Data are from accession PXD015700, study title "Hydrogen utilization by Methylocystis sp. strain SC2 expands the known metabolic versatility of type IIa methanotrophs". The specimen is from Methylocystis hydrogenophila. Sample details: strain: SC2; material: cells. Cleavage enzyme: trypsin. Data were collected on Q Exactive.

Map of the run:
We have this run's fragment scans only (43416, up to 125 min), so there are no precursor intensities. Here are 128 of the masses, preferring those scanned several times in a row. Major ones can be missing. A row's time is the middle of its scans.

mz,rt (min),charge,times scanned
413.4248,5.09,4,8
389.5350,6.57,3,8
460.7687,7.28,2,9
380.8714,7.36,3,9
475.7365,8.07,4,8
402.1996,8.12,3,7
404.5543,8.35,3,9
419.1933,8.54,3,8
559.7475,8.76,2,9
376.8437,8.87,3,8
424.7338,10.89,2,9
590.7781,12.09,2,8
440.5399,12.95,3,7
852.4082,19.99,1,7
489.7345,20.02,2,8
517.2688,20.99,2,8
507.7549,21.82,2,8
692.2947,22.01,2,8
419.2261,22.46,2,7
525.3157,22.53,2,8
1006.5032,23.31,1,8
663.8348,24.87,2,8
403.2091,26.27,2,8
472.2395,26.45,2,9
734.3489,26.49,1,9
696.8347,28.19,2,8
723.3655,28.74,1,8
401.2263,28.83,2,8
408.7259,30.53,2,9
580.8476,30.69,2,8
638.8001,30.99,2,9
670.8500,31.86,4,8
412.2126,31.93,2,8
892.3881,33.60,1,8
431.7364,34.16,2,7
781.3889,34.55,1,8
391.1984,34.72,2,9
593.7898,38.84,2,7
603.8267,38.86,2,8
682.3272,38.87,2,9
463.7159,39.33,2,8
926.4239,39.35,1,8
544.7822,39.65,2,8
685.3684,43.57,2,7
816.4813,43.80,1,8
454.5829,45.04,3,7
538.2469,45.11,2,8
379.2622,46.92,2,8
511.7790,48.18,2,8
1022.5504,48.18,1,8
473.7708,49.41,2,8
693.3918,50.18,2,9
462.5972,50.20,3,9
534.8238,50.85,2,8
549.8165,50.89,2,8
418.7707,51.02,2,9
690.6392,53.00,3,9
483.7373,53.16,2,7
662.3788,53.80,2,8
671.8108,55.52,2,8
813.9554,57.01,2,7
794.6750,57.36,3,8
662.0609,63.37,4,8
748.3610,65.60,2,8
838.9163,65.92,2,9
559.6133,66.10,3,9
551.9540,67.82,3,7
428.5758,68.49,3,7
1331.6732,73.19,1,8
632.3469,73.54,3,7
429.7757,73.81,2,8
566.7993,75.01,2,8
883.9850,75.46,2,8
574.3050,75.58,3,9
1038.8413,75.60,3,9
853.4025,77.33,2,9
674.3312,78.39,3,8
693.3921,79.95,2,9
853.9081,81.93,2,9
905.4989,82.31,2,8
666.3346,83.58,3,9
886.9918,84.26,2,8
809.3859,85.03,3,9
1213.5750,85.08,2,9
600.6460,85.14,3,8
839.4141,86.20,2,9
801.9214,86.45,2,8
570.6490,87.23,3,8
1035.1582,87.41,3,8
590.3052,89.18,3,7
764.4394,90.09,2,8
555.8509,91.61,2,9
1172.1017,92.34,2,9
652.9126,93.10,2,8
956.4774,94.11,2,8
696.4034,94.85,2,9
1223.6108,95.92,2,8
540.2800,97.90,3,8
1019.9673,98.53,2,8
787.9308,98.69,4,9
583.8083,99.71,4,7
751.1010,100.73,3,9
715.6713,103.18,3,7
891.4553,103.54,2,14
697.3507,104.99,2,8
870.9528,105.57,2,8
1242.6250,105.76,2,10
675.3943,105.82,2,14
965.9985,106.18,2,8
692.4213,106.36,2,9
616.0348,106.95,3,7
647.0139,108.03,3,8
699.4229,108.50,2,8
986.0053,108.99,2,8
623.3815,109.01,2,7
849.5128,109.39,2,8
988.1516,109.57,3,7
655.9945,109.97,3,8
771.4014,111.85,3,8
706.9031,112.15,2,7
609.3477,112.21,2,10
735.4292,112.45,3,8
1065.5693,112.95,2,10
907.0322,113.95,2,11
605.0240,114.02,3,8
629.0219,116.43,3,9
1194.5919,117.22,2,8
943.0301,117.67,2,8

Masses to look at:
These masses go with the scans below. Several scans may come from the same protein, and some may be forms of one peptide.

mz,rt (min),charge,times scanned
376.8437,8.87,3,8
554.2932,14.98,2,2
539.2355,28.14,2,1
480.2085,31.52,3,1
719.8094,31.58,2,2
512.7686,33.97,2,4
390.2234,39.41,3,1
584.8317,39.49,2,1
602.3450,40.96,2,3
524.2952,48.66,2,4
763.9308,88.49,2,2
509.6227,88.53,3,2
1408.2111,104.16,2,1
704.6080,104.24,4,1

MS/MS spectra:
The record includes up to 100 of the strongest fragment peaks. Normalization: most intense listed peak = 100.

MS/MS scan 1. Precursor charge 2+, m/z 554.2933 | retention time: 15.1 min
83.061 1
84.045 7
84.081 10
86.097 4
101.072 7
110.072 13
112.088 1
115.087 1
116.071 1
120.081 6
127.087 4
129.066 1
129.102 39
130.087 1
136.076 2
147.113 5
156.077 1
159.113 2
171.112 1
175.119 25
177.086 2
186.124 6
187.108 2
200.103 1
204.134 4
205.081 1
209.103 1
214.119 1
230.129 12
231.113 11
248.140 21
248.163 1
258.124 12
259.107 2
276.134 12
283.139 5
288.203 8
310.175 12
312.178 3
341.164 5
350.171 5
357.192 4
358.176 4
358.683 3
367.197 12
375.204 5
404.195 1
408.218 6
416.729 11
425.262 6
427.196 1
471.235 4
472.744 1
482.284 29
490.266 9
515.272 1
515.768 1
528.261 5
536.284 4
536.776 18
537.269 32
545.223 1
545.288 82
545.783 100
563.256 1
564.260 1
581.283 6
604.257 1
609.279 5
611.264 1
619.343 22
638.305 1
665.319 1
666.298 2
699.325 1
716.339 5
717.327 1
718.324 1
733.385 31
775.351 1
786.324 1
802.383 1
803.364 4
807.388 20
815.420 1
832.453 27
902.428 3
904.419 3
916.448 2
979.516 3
Interpretation: QFVNHGHIR
Assignment confidence: near certain, 99%
Alternatives: none found
Source protein: Small ribosomal subunit protein uS4 (rpsD, A0ABX6EM58, Methylocystis rosea)
Annotated peaks: 84.045 [imm Q-NH3], 86.097 [imm L/I], 101.072 [a1], 110.072 [imm H], 112.088 [imm R-NH3], 120.081 [imm F], 175.119 [y1], 186.124 [int(VN-CO)], 214.119 [int(VN)], 248.140 [a2], 258.124 [b2-H2O], 259.107 [b2-NH3], 276.134 [b2], 288.203 [y2], 310.175 [y5²⁺], 357.192 [b3-H2O], 358.176 [b3-NH3], 358.683 [y6-NH3²⁺], 367.197 [y6²⁺], 375.204 [b3], 408.218 [y7-NH3²⁺], 416.729 [y7²⁺], 425.262 [y3], 471.235 [b4-H2O], 482.284 [y4], 490.266 [y8²⁺], 545.288 [precursor-H2O²⁺], 545.783 [precursor-NH3²⁺], 609.279 [b5-NH3], 619.343 [y5], 665.319 [b6-H2O], 666.298 [b6-NH3], 733.385 [y6], 803.364 [b7-NH3], 815.420 [y7-NH3], 832.453 [y7], 916.448 [b8-NH3], 979.516 [y8]

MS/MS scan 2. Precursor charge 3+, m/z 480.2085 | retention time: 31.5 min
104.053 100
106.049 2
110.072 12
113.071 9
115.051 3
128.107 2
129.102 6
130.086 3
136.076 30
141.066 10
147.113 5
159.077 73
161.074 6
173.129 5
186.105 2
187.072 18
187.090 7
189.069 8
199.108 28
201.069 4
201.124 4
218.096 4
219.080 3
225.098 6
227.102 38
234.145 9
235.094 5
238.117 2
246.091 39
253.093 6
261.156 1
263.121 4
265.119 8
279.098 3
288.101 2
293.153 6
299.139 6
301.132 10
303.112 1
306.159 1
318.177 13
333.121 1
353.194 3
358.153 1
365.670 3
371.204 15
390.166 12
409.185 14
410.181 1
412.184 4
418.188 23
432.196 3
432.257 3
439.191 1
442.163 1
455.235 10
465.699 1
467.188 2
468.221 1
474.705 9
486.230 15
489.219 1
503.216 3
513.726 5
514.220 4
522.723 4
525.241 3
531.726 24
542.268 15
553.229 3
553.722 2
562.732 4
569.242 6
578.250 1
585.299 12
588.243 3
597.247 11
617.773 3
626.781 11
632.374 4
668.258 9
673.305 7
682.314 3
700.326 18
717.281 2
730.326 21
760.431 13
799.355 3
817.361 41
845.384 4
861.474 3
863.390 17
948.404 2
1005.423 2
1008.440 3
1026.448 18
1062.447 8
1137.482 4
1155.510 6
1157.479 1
Interpretation: DAPEYYDVDHSK
Assignment confidence: near certain, 99%
Alternatives: none found
Source protein: Small ribosomal subunit protein uS4 (rpsD, A0ABX6EM58, Methylocystis rosea)
Annotated peaks: 110.072 [imm H], 129.102 [y1-H2O], 130.086 [y1-NH3], 136.076 [imm Y], 147.113 [y1], 159.077 [a2], 186.105 [y3²⁺], 187.072 [b2], 234.145 [y2], 293.153 [y5²⁺], 353.194 [y3-H2O], 371.204 [y3], 390.166 [int(PEY)], 418.188 [y10³⁺], 432.196 [y7²⁺], 439.191 [int(VDHS)], 442.163 [int(YYD)], 467.188 [int(DVDH)], 468.221 [y4-H2O], 486.230 [y4], 513.726 [y8²⁺], 553.229 [int(PEYY)], 569.242 [y9-H2O²⁺], 578.250 [y9²⁺], 585.299 [y5], 617.773 [y10-H2O²⁺], 626.781 [y10²⁺], 668.258 [int(PEYYD)], 682.314 [y6-H2O], 700.326 [y6], 845.384 [y7-H2O], 863.390 [y7], 1008.440 [y8-H2O], 1026.448 [y8], 1137.482 [y9-H2O]

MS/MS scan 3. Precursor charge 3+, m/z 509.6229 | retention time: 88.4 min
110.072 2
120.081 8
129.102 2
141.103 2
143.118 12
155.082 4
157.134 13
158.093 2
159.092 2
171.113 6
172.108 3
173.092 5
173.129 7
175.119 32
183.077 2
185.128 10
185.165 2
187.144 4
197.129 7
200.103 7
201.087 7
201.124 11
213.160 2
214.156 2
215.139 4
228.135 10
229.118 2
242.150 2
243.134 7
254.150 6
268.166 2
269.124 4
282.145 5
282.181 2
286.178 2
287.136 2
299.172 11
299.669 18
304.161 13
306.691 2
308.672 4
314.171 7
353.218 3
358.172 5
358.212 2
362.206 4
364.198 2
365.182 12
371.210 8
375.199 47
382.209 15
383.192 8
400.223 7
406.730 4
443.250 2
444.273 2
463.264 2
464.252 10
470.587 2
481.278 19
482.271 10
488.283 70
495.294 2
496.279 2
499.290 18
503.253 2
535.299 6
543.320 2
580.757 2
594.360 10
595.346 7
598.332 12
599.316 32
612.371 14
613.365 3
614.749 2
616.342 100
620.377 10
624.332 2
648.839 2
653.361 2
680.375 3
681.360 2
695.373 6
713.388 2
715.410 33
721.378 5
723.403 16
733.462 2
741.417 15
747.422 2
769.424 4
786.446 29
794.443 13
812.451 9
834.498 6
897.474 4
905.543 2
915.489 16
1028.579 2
Interpretation: QAVTVLEAVQLAER
Assignment confidence: near certain, 99%
Alternatives: none found
Source protein: Small ribosomal subunit protein uS4 (rpsD, A0ABX6EM58, Methylocystis rosea)
Annotated peaks: 143.118 [int(AV-CO)], 158.093 [y1-NH3], 171.113 [int(AV)], 172.108 [a2], 173.092 [int(EA-CO)], 173.129 [int(VT-CO)], 175.119 [y1], 183.077 [b2-NH3], 185.165 [int(VL-CO)], 200.103 [b2], 201.087 [int(EA)], 201.124 [int(VT)], 213.160 [int(VL)], 214.156 [int(QL-CO)], 215.139 [int(LE-CO)], 228.135 [int(VQ)], 242.150 [int(QL)], 243.134 [int(LE)], 282.145 [b3-NH3], 287.136 [y2-NH3], 299.172 [b3], 299.669 [y5-H2O²⁺], 304.161 [y2], 308.672 [y5²⁺], 314.171 [int(LEA)], 358.172 [y3-NH3], 358.212 [y6²⁺], 375.199 [y3], 382.209 [b4-H2O], 383.192 [b4-NH3], 400.223 [b4], 443.250 [int(TVLE)], 481.278 [b5-H2O], 488.283 [y4], 499.290 [b5], 594.360 [b6-H2O], 595.346 [b6-NH3], 598.332 [y5-H2O], 599.316 [y5-NH3], 612.371 [b6], 616.342 [y5], 715.410 [y6], 723.403 [b7-H2O], 741.417 [b7], 769.424 [y7-NH3], 786.446 [y7], 794.443 [b8-H2O], 812.451 [b8], 897.474 [y8-H2O], 915.489 [y8], 1028.579 [y9]
Probable second peptide in the scan: LATLFAALAK [z=2] - 185.128 [b2], 286.178 [b3], 620.377 [y6], 733.462 [y7], 905.543 [y9]

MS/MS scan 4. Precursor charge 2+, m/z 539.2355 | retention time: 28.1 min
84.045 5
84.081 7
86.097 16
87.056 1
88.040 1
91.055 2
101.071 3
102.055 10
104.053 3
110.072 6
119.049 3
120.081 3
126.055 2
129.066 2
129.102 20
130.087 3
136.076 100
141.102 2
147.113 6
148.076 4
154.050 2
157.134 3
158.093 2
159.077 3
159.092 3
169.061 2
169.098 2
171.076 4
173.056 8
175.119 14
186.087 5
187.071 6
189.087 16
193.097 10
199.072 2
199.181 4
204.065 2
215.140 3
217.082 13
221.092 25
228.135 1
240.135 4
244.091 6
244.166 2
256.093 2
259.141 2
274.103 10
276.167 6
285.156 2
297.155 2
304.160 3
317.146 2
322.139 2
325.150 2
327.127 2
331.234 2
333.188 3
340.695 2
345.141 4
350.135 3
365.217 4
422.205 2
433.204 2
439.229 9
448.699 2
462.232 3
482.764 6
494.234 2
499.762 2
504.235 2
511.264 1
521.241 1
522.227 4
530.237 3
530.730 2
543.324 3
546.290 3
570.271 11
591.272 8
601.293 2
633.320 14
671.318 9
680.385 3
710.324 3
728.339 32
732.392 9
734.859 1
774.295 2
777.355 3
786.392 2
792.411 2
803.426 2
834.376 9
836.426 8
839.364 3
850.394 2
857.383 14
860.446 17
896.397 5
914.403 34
Interpretation: DGAGWEEASR
Assignment confidence: very likely, 90%
Alternatives: none found
Source protein: DUF2285 domain-containing protein (EHO51_19720, A0A3G8MCY3, Methylocystis rosea)
Annotated peaks: 84.045 [imm E-H2O], 88.040 [a1], 102.055 [imm E], 158.093 [y1-NH3], 159.092 [imm W], 173.056 [b2], 175.119 [y1], 244.091 [b3], 333.188 [y3], 462.232 [y4], 591.272 [y5], 777.355 [y6], 834.376 [y7]
Probable second peptide in the scan: SEGAVSIEER [z=2] - 217.082 [b2], 274.103 [b3], 304.160 [y2], 345.141 [b4], 433.204 [y3], 546.290 [y4], 633.320 [y5], 732.392 [y6], 803.426 [y7], 860.446 [y8]

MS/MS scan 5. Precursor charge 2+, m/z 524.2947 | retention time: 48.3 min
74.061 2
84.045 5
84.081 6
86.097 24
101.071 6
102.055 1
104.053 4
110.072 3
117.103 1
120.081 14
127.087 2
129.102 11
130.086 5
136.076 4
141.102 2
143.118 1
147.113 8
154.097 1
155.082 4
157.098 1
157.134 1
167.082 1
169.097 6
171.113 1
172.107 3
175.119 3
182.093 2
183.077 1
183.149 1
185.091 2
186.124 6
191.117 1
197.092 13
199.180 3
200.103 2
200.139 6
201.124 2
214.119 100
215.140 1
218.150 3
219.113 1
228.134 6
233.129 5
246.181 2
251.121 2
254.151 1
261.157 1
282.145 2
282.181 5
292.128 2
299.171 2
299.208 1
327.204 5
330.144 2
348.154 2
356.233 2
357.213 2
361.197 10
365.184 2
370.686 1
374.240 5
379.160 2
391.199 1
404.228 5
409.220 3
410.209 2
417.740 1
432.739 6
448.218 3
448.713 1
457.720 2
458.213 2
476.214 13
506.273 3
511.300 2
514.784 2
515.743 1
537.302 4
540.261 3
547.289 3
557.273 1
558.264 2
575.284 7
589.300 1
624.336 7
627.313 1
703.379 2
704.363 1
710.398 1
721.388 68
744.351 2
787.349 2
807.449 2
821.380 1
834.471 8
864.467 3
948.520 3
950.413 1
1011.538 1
Interpretation: VNIPSYQVK
Assignment confidence: near certain, 99%
Alternatives: none found
Source protein: Small ribosomal subunit protein uS4 (rpsD, A0ABX6EM58, Methylocystis rosea)
Annotated peaks: 84.045 [imm Q-NH3], 84.081 [imm K-NH3], 86.097 [imm L/I], 101.071 [imm Q], 129.102 [y1-H2O], 130.086 [y1-NH3], 136.076 [imm Y], 147.113 [y1], 157.098 [int(PS-CO)], 167.082 [int(PS-H2O)], 185.091 [int(PS)], 186.124 [a2], 197.092 [b2-NH3], 200.139 [int(NI-CO)], 214.119 [b2], 228.134 [int(NI)], 246.181 [y2], 292.128 [int(YQ)], 299.208 [a3], 327.204 [b3], 330.144 [int(PSY-H2O)], 348.154 [int(PSY)], 357.213 [y3-NH3], 361.197 [y6²⁺], 374.240 [y3], 379.160 [int(SYQ)], 391.199 [int(YQV)], 417.740 [y7²⁺], 476.214 [int(PSYQ)], 537.302 [y4], 575.284 [int(PSYQV)], 624.336 [y5], 703.379 [y6-H2O], 704.363 [y6-NH3], 721.388 [y6], 834.471 [y7], 948.520 [y8]

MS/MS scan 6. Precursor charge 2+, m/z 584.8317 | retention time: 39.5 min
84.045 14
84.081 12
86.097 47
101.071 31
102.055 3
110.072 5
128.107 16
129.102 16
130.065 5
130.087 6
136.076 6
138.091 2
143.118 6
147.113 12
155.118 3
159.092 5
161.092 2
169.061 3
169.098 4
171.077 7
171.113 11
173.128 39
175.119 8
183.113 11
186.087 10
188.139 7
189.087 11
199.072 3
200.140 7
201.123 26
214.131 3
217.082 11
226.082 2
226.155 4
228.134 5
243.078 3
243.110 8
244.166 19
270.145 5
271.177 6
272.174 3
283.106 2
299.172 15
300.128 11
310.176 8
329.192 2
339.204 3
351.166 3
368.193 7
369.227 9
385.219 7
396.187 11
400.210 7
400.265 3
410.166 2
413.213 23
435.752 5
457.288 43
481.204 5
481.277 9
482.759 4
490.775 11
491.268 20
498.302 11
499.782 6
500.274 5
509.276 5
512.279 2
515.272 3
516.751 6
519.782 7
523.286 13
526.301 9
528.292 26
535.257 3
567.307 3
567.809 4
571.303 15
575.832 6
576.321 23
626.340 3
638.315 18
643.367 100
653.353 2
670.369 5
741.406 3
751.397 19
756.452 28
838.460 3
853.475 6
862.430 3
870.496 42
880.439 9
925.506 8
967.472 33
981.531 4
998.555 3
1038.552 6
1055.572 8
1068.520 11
Interpretation: LGQNIWGRPK
Assignment confidence: near certain, 99%
Alternatives: none found
Source protein: Small ribosomal subunit protein uS4 (rpsD, A0ABX6EM58, Methylocystis rosea)
Annotated peaks: 84.045 [imm Q-NH3], 84.081 [imm K-NH3], 86.097 [imm L/I], 101.071 [imm Q], 129.102 [y1-H2O], 130.087 [y1-NH3], 143.118 [a2], 147.113 [y1], 159.092 [imm W], 171.113 [b2], 186.087 [int(GQ)], 200.140 [int(NI-CO)], 214.131 [int(GR)], 226.155 [y2-H2O], 228.134 [int(NI)], 243.110 [int(QN)], 244.166 [y2], 271.177 [a3], 299.172 [b3], 300.128 [int(GQN)], 385.219 [a4], 396.187 [b4-NH3], 400.210 [int(WGR)], 400.265 [y3], 413.213 [b4], 435.752 [y7²⁺], 457.288 [y4], 491.268 [y8-NH3²⁺], 498.302 [a5], 499.782 [y8²⁺], 509.276 [b5-NH3], 519.782 [y9-NH3²⁺], 526.301 [b5], 528.292 [y9²⁺], 575.832 [precursor-H2O²⁺], 576.321 [precursor-NH3²⁺], 626.340 [y5-NH3], 643.367 [y5], 751.397 [b7-H2O], 756.452 [y6], 853.475 [y7-NH3], 870.496 [y7], 925.506 [b8], 981.531 [y8-NH3], 998.555 [y8], 1038.552 [y9-NH3], 1055.572 [y9]

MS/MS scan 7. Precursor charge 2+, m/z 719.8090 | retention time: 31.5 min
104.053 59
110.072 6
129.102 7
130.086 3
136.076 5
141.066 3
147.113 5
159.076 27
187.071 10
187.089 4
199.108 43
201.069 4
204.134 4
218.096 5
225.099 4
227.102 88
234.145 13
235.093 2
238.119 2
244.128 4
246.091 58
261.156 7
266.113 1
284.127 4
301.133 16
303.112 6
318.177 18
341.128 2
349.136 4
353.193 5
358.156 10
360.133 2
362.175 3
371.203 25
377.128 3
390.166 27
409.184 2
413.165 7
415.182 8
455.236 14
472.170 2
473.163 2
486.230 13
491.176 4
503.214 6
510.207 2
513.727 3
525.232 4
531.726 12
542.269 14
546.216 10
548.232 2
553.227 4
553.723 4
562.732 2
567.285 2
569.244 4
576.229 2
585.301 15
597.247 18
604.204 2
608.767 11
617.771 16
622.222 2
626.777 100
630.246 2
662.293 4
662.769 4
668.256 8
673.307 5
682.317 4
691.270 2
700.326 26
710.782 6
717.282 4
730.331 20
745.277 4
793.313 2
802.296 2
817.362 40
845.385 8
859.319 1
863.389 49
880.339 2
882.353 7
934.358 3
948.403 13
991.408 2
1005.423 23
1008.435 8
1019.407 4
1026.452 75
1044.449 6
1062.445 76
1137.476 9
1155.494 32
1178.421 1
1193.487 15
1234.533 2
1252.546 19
The same neutral mass as scan 2, in a different charge state and at about the same time. Shared peaks include scan 2's y3, y4, y5, y6, y7, y8, y8²⁺ and y10²⁺.
Interpretation: DAPEYYDVDHSK
Assignment confidence: near certain, 99%
Alternatives: none found
Source protein: Small ribosomal subunit protein uS4 (rpsD, A0ABX6EM58, Methylocystis rosea)
Annotated peaks: 110.072 [imm H], 129.102 [y1-H2O], 130.086 [y1-NH3], 136.076 [imm Y], 147.113 [y1], 159.076 [a2], 187.071 [b2], 234.145 [y2], 266.113 [b3-H2O], 284.127 [b3], 353.193 [y3-H2O], 371.203 [y3], 390.166 [int(PEY)], 413.165 [b4], 486.230 [y4], 513.727 [y8²⁺], 548.232 [a5], 553.227 [int(PEYY)], 567.285 [y5-H2O], 569.244 [y9-H2O²⁺], 576.229 [b5], 585.301 [y5], 617.771 [y10-H2O²⁺], 626.777 [y10²⁺], 662.293 [y11²⁺], 668.256 [int(PEYYD)], 682.317 [y6-H2O], 700.326 [y6], 845.385 [y7-H2O], 863.389 [y7], 1008.435 [y8-H2O], 1026.452 [y8], 1137.476 [y9-H2O], 1155.494 [y9], 1234.533 [y10-H2O], 1252.546 [y10]

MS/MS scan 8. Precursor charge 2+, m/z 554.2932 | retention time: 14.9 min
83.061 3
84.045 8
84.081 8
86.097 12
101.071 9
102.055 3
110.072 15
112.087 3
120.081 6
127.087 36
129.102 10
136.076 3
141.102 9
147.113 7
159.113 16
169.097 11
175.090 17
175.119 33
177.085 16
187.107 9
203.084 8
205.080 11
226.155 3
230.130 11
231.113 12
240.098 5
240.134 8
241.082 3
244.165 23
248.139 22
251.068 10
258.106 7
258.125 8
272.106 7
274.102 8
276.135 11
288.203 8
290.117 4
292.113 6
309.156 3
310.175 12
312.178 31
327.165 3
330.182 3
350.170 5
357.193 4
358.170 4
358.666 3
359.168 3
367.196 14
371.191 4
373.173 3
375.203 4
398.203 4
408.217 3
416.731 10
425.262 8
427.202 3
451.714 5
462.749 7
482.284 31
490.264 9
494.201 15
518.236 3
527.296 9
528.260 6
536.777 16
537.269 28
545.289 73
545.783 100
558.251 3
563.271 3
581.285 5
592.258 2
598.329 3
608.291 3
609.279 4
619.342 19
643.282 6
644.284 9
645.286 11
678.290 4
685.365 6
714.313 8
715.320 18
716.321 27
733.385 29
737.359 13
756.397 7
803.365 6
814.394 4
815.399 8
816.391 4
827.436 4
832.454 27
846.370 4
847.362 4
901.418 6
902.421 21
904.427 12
Same precursor as scan 1 and at about the same time. The peaks in common include that scan's y4, y5, y5²⁺, y6, y6²⁺, y7, y7²⁺ and y8²⁺.
Interpretation: QFVNHGHIR
Assignment confidence: near certain, 99%
Alternatives: none found
Source protein: Small ribosomal subunit protein uS4 (rpsD, A0ABX6EM58, Methylocystis rosea)
Annotated peaks: 84.045 [imm Q-NH3], 86.097 [imm L/I], 101.071 [a1], 110.072 [imm H], 112.087 [imm R-NH3], 120.081 [imm F], 175.119 [y1], 248.139 [a2], 258.125 [b2-H2O], 276.135 [b2], 288.203 [y2], 310.175 [y5²⁺], 357.193 [b3-H2O], 367.196 [y6²⁺], 375.203 [b3], 408.217 [y7-NH3²⁺], 416.731 [y7²⁺], 425.262 [y3], 482.284 [y4], 490.264 [y8²⁺], 545.289 [precursor-H2O²⁺], 545.783 [precursor-NH3²⁺], 608.291 [b5-H2O], 609.279 [b5-NH3], 619.342 [y5], 733.385 [y6], 803.365 [b7-NH3], 832.454 [y7]

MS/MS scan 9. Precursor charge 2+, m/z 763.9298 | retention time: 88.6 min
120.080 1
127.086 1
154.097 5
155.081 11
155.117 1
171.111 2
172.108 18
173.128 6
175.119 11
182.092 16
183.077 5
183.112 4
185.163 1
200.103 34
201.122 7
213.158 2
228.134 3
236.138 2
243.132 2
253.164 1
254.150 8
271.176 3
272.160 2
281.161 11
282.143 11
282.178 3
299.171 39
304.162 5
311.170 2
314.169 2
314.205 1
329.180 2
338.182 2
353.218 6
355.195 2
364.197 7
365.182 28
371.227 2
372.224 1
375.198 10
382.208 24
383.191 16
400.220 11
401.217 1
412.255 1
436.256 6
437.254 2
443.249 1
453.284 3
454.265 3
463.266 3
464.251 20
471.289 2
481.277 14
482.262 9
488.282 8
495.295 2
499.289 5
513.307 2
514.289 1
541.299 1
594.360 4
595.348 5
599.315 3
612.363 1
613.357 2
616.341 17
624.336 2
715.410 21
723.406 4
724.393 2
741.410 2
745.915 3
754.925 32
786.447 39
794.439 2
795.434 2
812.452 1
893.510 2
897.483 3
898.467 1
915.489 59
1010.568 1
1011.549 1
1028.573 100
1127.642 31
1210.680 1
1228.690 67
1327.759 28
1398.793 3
The same neutral mass as scan 3, in a different charge state and at about the same time. The peaks in common include that scan's y2, y3, y4, y5, y6, y7, y8 and y9.
Interpretation: QAVTVLEAVQLAER
Assignment confidence: near certain, 99%
Alternatives: none found
Source protein: Small ribosomal subunit protein uS4 (rpsD, A0ABX6EM58, Methylocystis rosea)
Annotated peaks: 171.111 [int(AV)], 172.108 [a2], 173.128 [int(VT-CO)], 175.119 [y1], 182.092 [b2-H2O], 183.077 [b2-NH3], 183.112 [int(VT-H2O)], 185.163 [int(VL-CO)], 200.103 [b2], 201.122 [int(VT)], 213.158 [int(VL)], 228.134 [int(VQ)], 243.132 [int(LE)], 254.150 [int(AVT-H2O)], 271.176 [a3], 272.160 [int(AVT)], 281.161 [b3-H2O], 282.143 [b3-NH3], 299.171 [b3], 304.162 [y2], 314.169 [int(LEA)], 314.205 [int(TVL)], 371.227 [int(AVTV)], 372.224 [a4], 375.198 [y3], 382.208 [b4-H2O], 383.191 [b4-NH3], 400.220 [b4], 412.255 [int(AVQL)], 443.249 [int(TVLE)], 471.289 [a5], 481.277 [b5-H2O], 482.262 [b5-NH3], 488.282 [y4], 499.289 [b5], 594.360 [b6-H2O], 595.348 [b6-NH3], 599.315 [y5-NH3], 616.341 [y5], 715.410 [y6], 723.406 [b7-H2O], 724.393 [b7-NH3], 741.410 [b7], 754.925 [precursor-H2O²⁺], 786.447 [y7], 794.439 [b8-H2O], 812.452 [b8], 893.510 [b9-H2O], 897.483 [y8-H2O], 898.467 [y8-NH3], 915.489 [y8], 1010.568 [y9-H2O], 1011.549 [y9-NH3], 1028.573 [y9], 1127.642 [y10], 1210.680 [y11-H2O], 1228.690 [y11], 1327.759 [y12], 1398.793 [y13]

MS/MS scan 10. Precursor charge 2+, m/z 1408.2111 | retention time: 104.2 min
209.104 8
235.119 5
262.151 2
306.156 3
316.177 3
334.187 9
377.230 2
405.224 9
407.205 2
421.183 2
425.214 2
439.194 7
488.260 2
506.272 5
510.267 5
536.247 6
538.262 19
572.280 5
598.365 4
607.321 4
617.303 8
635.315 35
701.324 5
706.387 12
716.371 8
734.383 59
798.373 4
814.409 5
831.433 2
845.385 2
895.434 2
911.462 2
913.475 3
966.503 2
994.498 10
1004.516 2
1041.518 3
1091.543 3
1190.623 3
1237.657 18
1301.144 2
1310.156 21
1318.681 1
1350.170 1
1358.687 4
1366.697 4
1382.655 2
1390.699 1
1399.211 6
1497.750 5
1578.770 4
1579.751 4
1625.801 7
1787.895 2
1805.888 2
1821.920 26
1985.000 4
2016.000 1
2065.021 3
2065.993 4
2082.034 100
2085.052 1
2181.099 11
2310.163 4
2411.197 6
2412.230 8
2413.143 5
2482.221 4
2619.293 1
Interpretation: VPHATEVPYPVQMEPNLVIEFYSR
Assignment confidence: near certain, 99%
Alternatives: none found
Source protein: Small ribosomal subunit protein uS4 (rpsD, A0ABX6EM58, Methylocystis rosea)
Annotated peaks: 209.104 [int(HA)], 235.119 [int(PH)], 262.151 [y2], 306.156 [int(PHA)], 316.177 [b3-H2O], 334.187 [b3], 377.230 [a4], 405.224 [b4], 407.205 [y3-H2O], 425.214 [y3], 439.194 [int(HATE)], 488.260 [b5-H2O], 506.272 [b5], 536.247 [int(PHATE)], 572.280 [y4], 607.321 [a6], 617.303 [b6-H2O], 635.315 [b6], 701.324 [y5], 706.387 [a7], 716.371 [b7-H2O], 734.383 [b7], 814.409 [y6], 831.433 [b8], 895.434 [b16²⁺], 911.462 [y15²⁺], 913.475 [y7], 966.503 [a9], 994.498 [b9], 1041.518 [y17²⁺], 1091.543 [b10], 1190.623 [b11], 1237.657 [y10], 1301.144 [y22-H2O²⁺], 1310.156 [y22²⁺], 1318.681 [b12], 1350.170 [y23-NH3²⁺], 1358.687 [y23²⁺], 1366.697 [y11], 1399.211 [precursor-H2O²⁺], 1497.750 [y12], 1578.770 [b14], 1625.801 [y13], 1821.920 [y15], 1985.000 [y16], 2065.021 [y17-NH3], 2082.034 [y17], 2181.099 [y18], 2310.163 [y19], 2411.197 [y20], 2482.221 [y21], 2619.293 [y22]

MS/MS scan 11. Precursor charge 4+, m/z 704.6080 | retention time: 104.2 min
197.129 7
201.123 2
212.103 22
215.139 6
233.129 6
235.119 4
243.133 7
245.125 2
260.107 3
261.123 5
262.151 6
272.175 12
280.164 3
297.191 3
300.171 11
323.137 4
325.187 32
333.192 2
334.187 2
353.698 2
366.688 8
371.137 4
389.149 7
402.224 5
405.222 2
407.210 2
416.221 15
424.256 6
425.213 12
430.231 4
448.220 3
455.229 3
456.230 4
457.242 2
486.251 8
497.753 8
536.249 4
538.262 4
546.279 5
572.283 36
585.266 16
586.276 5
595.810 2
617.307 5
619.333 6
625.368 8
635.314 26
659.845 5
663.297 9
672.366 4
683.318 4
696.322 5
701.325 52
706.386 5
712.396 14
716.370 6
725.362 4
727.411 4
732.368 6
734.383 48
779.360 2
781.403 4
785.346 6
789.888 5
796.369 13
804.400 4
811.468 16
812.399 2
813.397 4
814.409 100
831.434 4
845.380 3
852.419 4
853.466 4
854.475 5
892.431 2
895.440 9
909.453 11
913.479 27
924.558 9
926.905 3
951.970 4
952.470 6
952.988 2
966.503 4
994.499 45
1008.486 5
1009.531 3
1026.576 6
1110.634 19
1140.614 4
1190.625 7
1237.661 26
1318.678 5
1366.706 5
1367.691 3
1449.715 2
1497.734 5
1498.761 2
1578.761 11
Same neutral mass as scan 10, in a different charge state and at about the same time. Shared peaks include that scan's y3, y4, y5, y6, y7, y10, y11 and y12.
Interpretation: VPHATEVPYPVQMEPNLVIEFYSR
Assignment confidence: near certain, 99%
Alternatives: none found
Source protein: Small ribosomal subunit protein uS4 (rpsD, A0ABX6EM58, Methylocystis rosea)
Annotated peaks: 197.129 [b2], 212.103 [int(PN)], 215.139 [int(IE-CO)], 233.129 [int(PY-CO)], 235.119 [int(PH)], 243.133 [int(IE)], 245.125 [y2-NH3], 260.107 [int(QM)], 261.123 [int(PY)], 262.151 [y2], 325.187 [int(PVQ)], 334.187 [b3], 371.137 [int(QME-H2O)], 389.149 [int(QME)], 405.222 [b4], 416.221 [b8²⁺], 424.256 [int(PNLV)], 425.213 [y3], 456.230 [int(PVQM)], 457.242 [y7²⁺], 497.753 [b9²⁺], 536.249 [int(PHATE)], 546.279 [b10²⁺], 572.283 [y4], 585.266 [int(PVQME)], 595.810 [b11²⁺], 617.307 [b6-H2O], 619.333 [y10²⁺], 635.314 [b6], 659.845 [b12²⁺], 683.318 [y5-H2O], 701.325 [y5], 706.386 [a7], 716.370 [b7-H2O], 725.362 [b13²⁺], 734.383 [b7], 789.888 [b14²⁺], 804.400 [y13-H2O²⁺], 813.397 [y13²⁺], 814.409 [y6], 831.434 [b8], 895.440 [b16²⁺], 913.479 [y7], 951.970 [b17²⁺], 952.470 [b17²⁺ M+1], 966.503 [a9], 994.499 [b9], 1009.531 [y8-NH3], 1140.614 [y9], 1190.625 [b11], 1237.661 [y10], 1318.678 [b12], 1366.706 [y11], 1449.715 [b13], 1497.734 [y12], 1578.761 [b14]

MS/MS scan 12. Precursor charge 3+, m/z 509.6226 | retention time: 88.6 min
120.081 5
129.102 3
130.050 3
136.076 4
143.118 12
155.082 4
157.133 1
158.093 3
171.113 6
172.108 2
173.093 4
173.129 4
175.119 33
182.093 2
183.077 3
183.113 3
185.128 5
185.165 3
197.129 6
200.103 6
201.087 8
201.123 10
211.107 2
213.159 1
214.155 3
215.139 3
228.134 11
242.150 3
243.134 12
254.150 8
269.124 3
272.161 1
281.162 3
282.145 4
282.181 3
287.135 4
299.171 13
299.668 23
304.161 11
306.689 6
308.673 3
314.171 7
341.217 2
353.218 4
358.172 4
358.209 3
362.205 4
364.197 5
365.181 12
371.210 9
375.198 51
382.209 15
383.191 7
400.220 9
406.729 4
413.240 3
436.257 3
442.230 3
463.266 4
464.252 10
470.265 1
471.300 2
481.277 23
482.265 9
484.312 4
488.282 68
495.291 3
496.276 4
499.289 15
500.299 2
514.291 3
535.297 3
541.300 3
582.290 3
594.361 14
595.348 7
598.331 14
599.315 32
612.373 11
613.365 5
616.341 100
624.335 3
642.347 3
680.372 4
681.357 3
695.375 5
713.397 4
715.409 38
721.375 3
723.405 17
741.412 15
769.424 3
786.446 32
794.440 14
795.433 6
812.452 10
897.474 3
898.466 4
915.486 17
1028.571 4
The same precursor as scan 3 and at about the same time. Shared peaks include that scan's y4, y5, y5²⁺, y6, y6²⁺, y7, y8 and y9.
Interpretation: QAVTVLEAVQLAER
Assignment confidence: near certain, 99%
Alternatives: none found
Source protein: Small ribosomal subunit protein uS4 (rpsD, A0ABX6EM58, Methylocystis rosea)
Annotated peaks: 143.118 [int(AV-CO)], 157.133 [int(LA-CO)], 158.093 [y1-NH3], 171.113 [int(AV)], 172.108 [a2], 173.093 [int(EA-CO)], 173.129 [int(VT-CO)], 175.119 [y1], 182.093 [b2-H2O], 183.077 [b2-NH3], 183.113 [int(VT-H2O)], 185.128 [int(LA)], 185.165 [int(VL-CO)], 200.103 [b2], 201.087 [int(EA)], 201.123 [int(VT)], 213.159 [int(VL)], 214.155 [int(QL-CO)], 215.139 [int(LE-CO)], 228.134 [int(VQ)], 242.150 [int(QL)], 243.134 [int(LE)], 254.150 [int(AVT-H2O)], 272.161 [int(AVT)], 281.162 [b3-H2O], 282.145 [b3-NH3], 287.135 [y2-NH3], 299.171 [b3], 299.668 [y5-H2O²⁺], 304.161 [y2], 308.673 [y5²⁺], 314.171 [int(LEA)], 341.217 [int(VQL)], 358.172 [y3-NH3], 358.209 [y6²⁺], 375.198 [y3], 382.209 [b4-H2O], 383.191 [b4-NH3], 400.220 [b4], 413.240 [int(VLEA)], 442.230 [int(QLAE)], 481.277 [b5-H2O], 482.265 [b5-NH3], 488.282 [y4], 499.289 [b5], 594.361 [b6-H2O], 595.348 [b6-NH3], 598.331 [y5-H2O], 599.315 [y5-NH3], 612.373 [b6], 616.341 [y5], 715.409 [y6], 723.405 [b7-H2O], 741.412 [b7], 769.424 [y7-NH3], 786.446 [y7], 794.440 [b8-H2O], 812.452 [b8], 897.474 [y8-H2O], 898.466 [y8-NH3], 915.486 [y8], 1028.571 [y9]

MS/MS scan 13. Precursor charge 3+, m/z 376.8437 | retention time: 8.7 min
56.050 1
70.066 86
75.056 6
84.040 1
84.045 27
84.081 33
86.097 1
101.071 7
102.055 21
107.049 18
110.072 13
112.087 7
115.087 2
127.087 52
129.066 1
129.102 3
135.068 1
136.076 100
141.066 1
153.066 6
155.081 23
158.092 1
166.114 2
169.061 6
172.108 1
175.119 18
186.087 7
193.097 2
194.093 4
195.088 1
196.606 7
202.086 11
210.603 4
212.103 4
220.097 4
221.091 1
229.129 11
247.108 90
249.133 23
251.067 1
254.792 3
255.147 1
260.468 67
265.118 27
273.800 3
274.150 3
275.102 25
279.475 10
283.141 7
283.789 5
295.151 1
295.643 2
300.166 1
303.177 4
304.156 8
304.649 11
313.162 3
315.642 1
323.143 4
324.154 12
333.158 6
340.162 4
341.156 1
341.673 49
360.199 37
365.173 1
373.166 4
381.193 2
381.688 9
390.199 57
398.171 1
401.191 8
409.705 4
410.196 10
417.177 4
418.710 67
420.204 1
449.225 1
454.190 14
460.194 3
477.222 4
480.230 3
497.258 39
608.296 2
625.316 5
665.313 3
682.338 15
Interpretation: EYGPGQHGQR
Assignment confidence: near certain, 99%
Alternatives: none found
Source protein: Small ribosomal subunit protein uS4 (rpsD, A0ABX6EM58, Methylocystis rosea)
Annotated peaks: 70.066 [imm P], 84.045 [imm E-H2O], 101.071 [imm Q], 102.055 [a1], 110.072 [imm H], 112.087 [imm R-NH3], 127.087 [int(GP-CO)], 136.076 [imm Y], 155.081 [int(GP)], 158.092 [y1-NH3], 175.119 [y1], 186.087 [int(GQ)], 193.097 [int(YG-CO)], 195.088 [int(HG)], 212.103 [int(GPG)], 221.091 [int(YG)], 249.133 [y4²⁺], 260.468 [y7³⁺], 265.118 [a2], 275.102 [b2-H2O], 279.475 [y8³⁺], 283.141 [int(PGQ)], 303.177 [y2], 304.649 [y5-NH3²⁺], 313.162 [y5²⁺], 333.158 [y6-NH3²⁺], 340.162 [int(GPGQ)], 341.673 [y6²⁺], 360.199 [y3], 381.688 [y7-NH3²⁺], 390.199 [y7²⁺], 410.196 [y8-NH3²⁺], 418.710 [y8²⁺], 477.222 [int(PGQHG)], 480.230 [y4-NH3], 497.258 [y4], 608.296 [y5-NH3], 625.316 [y5], 665.313 [y6-NH3], 682.338 [y6]

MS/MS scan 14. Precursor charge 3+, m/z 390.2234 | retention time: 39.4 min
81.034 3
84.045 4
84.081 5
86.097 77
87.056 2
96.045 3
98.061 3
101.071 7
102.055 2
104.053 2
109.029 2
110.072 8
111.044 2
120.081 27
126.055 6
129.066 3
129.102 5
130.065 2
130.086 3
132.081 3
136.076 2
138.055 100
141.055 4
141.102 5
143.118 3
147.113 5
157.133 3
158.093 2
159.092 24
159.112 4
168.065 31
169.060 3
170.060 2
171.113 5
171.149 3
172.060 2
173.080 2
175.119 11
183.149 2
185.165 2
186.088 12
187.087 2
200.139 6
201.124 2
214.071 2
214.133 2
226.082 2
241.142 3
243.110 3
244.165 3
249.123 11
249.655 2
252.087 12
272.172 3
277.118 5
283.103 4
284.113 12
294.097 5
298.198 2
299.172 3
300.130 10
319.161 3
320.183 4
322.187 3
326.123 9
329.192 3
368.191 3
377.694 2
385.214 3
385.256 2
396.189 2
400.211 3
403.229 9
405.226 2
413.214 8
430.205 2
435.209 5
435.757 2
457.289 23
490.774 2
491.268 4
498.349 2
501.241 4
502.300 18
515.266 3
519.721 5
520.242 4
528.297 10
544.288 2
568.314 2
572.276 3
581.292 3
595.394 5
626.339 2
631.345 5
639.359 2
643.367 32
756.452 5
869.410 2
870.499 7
Same neutral mass as scan 6, in a different charge state and at about the same time. The peaks in common include that scan's b4, y1, y2, y4, y5, y6, y7 and y9²⁺.
Interpretation: LGQNIWGRPK
Assignment confidence: near certain, 99%
Alternatives: none found
Source protein: Small ribosomal subunit protein uS4 (rpsD, A0ABX6EM58, Methylocystis rosea)
Annotated peaks: 84.045 [imm Q-NH3], 84.081 [imm K-NH3], 86.097 [imm L/I], 87.056 [imm N], 101.071 [imm Q], 129.102 [y1-H2O], 130.086 [y1-NH3], 143.118 [a2], 147.113 [y1], 159.092 [imm W], 171.113 [b2], 244.165 [y2], 299.172 [b3], 300.130 [int(GQN)], 322.187 [y5²⁺], 396.189 [b4-NH3], 400.211 [int(WGR)], 413.214 [b4], 457.289 [y4], 491.268 [y8-NH3²⁺], 528.297 [y9²⁺], 626.339 [y5-NH3], 643.367 [y5], 756.452 [y6], 870.499 [y7]

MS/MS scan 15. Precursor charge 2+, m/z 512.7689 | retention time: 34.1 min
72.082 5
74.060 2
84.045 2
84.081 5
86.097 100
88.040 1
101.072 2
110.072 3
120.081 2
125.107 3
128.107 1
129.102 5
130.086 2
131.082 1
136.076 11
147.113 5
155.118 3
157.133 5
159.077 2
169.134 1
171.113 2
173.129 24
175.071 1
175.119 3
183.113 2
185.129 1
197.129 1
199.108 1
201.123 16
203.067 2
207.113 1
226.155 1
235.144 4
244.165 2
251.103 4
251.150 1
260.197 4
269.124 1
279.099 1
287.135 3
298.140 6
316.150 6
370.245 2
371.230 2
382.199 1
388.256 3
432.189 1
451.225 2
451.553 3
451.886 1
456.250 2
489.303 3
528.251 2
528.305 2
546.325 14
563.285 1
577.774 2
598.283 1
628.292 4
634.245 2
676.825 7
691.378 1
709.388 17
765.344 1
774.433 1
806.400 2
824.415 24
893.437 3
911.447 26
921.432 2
Interpretation: LSDYGTQLK
Assignment confidence: near certain, 99%
Alternatives: none found
Source protein: Small ribosomal subunit protein uS4 (rpsD, A0ABX6EM58, Methylocystis rosea)
Annotated peaks: 74.060 [imm T], 84.045 [imm Q-NH3], 84.081 [imm K-NH3], 86.097 [imm L/I], 88.040 [imm D], 101.072 [imm Q], 129.102 [y1-H2O], 130.086 [y1-NH3], 131.082 [int(GT-CO)], 136.076 [imm Y], 147.113 [y1], 159.077 [int(GT)], 173.129 [a2], 175.071 [int(SD-CO)], 183.113 [b2-H2O], 201.123 [b2], 203.067 [int(SD)], 251.103 [int(DY-CO)], 260.197 [y2], 269.124 [int(GTQ-H2O)], 279.099 [int(DY)], 287.135 [int(GTQ)], 298.140 [b3-H2O], 316.150 [b3], 370.245 [y3-H2O], 371.230 [y3-NH3], 388.256 [y3], 489.303 [y4], 546.325 [y5], 691.378 [y6-H2O], 709.388 [y6], 765.344 [b7], 806.400 [y7-H2O], 824.415 [y7], 893.437 [y8-H2O], 911.447 [y8]

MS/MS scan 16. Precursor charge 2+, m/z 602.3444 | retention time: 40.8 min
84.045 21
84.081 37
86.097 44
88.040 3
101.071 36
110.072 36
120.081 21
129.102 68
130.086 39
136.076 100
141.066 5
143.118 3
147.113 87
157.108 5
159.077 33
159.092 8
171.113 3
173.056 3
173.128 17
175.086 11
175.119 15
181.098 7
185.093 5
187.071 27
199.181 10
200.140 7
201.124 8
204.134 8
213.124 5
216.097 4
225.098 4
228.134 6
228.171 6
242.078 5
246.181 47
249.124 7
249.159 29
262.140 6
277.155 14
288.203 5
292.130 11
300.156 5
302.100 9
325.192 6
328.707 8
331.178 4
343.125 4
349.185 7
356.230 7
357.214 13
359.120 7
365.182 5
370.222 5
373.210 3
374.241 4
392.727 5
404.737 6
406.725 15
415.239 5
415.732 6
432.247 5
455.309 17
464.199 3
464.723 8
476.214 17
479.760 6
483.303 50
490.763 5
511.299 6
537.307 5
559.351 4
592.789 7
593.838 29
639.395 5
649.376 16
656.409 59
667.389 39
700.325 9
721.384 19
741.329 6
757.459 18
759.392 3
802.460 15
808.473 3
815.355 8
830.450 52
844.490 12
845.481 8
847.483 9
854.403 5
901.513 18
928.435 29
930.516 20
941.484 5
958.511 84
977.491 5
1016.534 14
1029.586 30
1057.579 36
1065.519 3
Relative to scan 5, this peptide measures about 156.10 Da heavier. Recurring here: that scan's y1, y2, y3, y4 and y6. Shifted by that mass: scan 5's b2 to 370.222 (b3 here), b3 to 483.303 (b4 here).
Interpretation: RVNIPSYQVK
Assignment confidence: near certain, 99%
Alternatives: none found
Source protein: Small ribosomal subunit protein uS4 (rpsD, A0ABX6EM58, Methylocystis rosea)
Annotated peaks: 84.045 [imm Q-NH3], 84.081 [imm K-NH3], 86.097 [imm L/I], 101.071 [imm Q], 129.102 [y1-H2O], 130.086 [y1-NH3], 136.076 [imm Y], 147.113 [y1], 185.093 [int(PS)], 200.140 [int(NI-CO)], 228.134 [int(NI)], 228.171 [y2-H2O], 246.181 [y2], 292.130 [int(YQ)], 325.192 [b6-H2O²⁺], 356.230 [y3-H2O], 357.214 [y3-NH3], 370.222 [b3], 374.241 [y3], 406.725 [b7-H2O²⁺], 415.732 [b7²⁺], 455.309 [a4], 476.214 [int(PSYQ)], 479.760 [b8²⁺], 483.303 [b4], 537.307 [y4], 593.838 [precursor-NH3²⁺], 639.395 [a6], 649.376 [b6-H2O], 667.389 [b6], 721.384 [y6], 802.460 [a7], 830.450 [b7], 930.516 [y8-H2O], 941.484 [b8-NH3], 958.511 [b8], 1029.586 [y9-H2O], 1057.579 [b9]

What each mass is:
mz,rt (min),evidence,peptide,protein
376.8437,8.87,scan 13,EYGPGQHGQR,rpsD
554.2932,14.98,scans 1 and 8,QFVNHGHIR,rpsD
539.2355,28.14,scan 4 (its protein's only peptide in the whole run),DGAGWEEASR,DUF2285 domain-containing protein (A0A3G8MCY3) (rests on one peptide)
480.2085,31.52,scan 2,DAPEYYDVDHSK,rpsD
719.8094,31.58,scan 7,DAPEYYDVDHSK,rpsD
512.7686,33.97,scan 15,LSDYGTQLK,rpsD
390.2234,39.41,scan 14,LGQNIWGRPK,rpsD
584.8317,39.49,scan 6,LGQNIWGRPK,rpsD
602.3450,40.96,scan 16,RVNIPSYQVK,rpsD
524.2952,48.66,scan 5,VNIPSYQVK,rpsD
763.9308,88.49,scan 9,QAVTVLEAVQLAER,rpsD
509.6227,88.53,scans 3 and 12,QAVTVLEAVQLAER,rpsD
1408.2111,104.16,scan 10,VPHATEVPYPVQMEPNLVIEFYSR,rpsD
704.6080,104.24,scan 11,VPHATEVPYPVQMEPNLVIEFYSR,rpsD

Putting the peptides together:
- Scans 1, 2, 3, 5, 6, 7, 8, 9, 10, 11, 12, 13, 14, 15 and 16: 9 peptides of Small ribosomal subunit protein uS4 (rpsD, A0ABX6EM58, Methylocystis rosea). These scans cover residues 15-24, 31-40, 45-53, 114-122, 127-136, 149-174 and 182-205 of its 205 residues.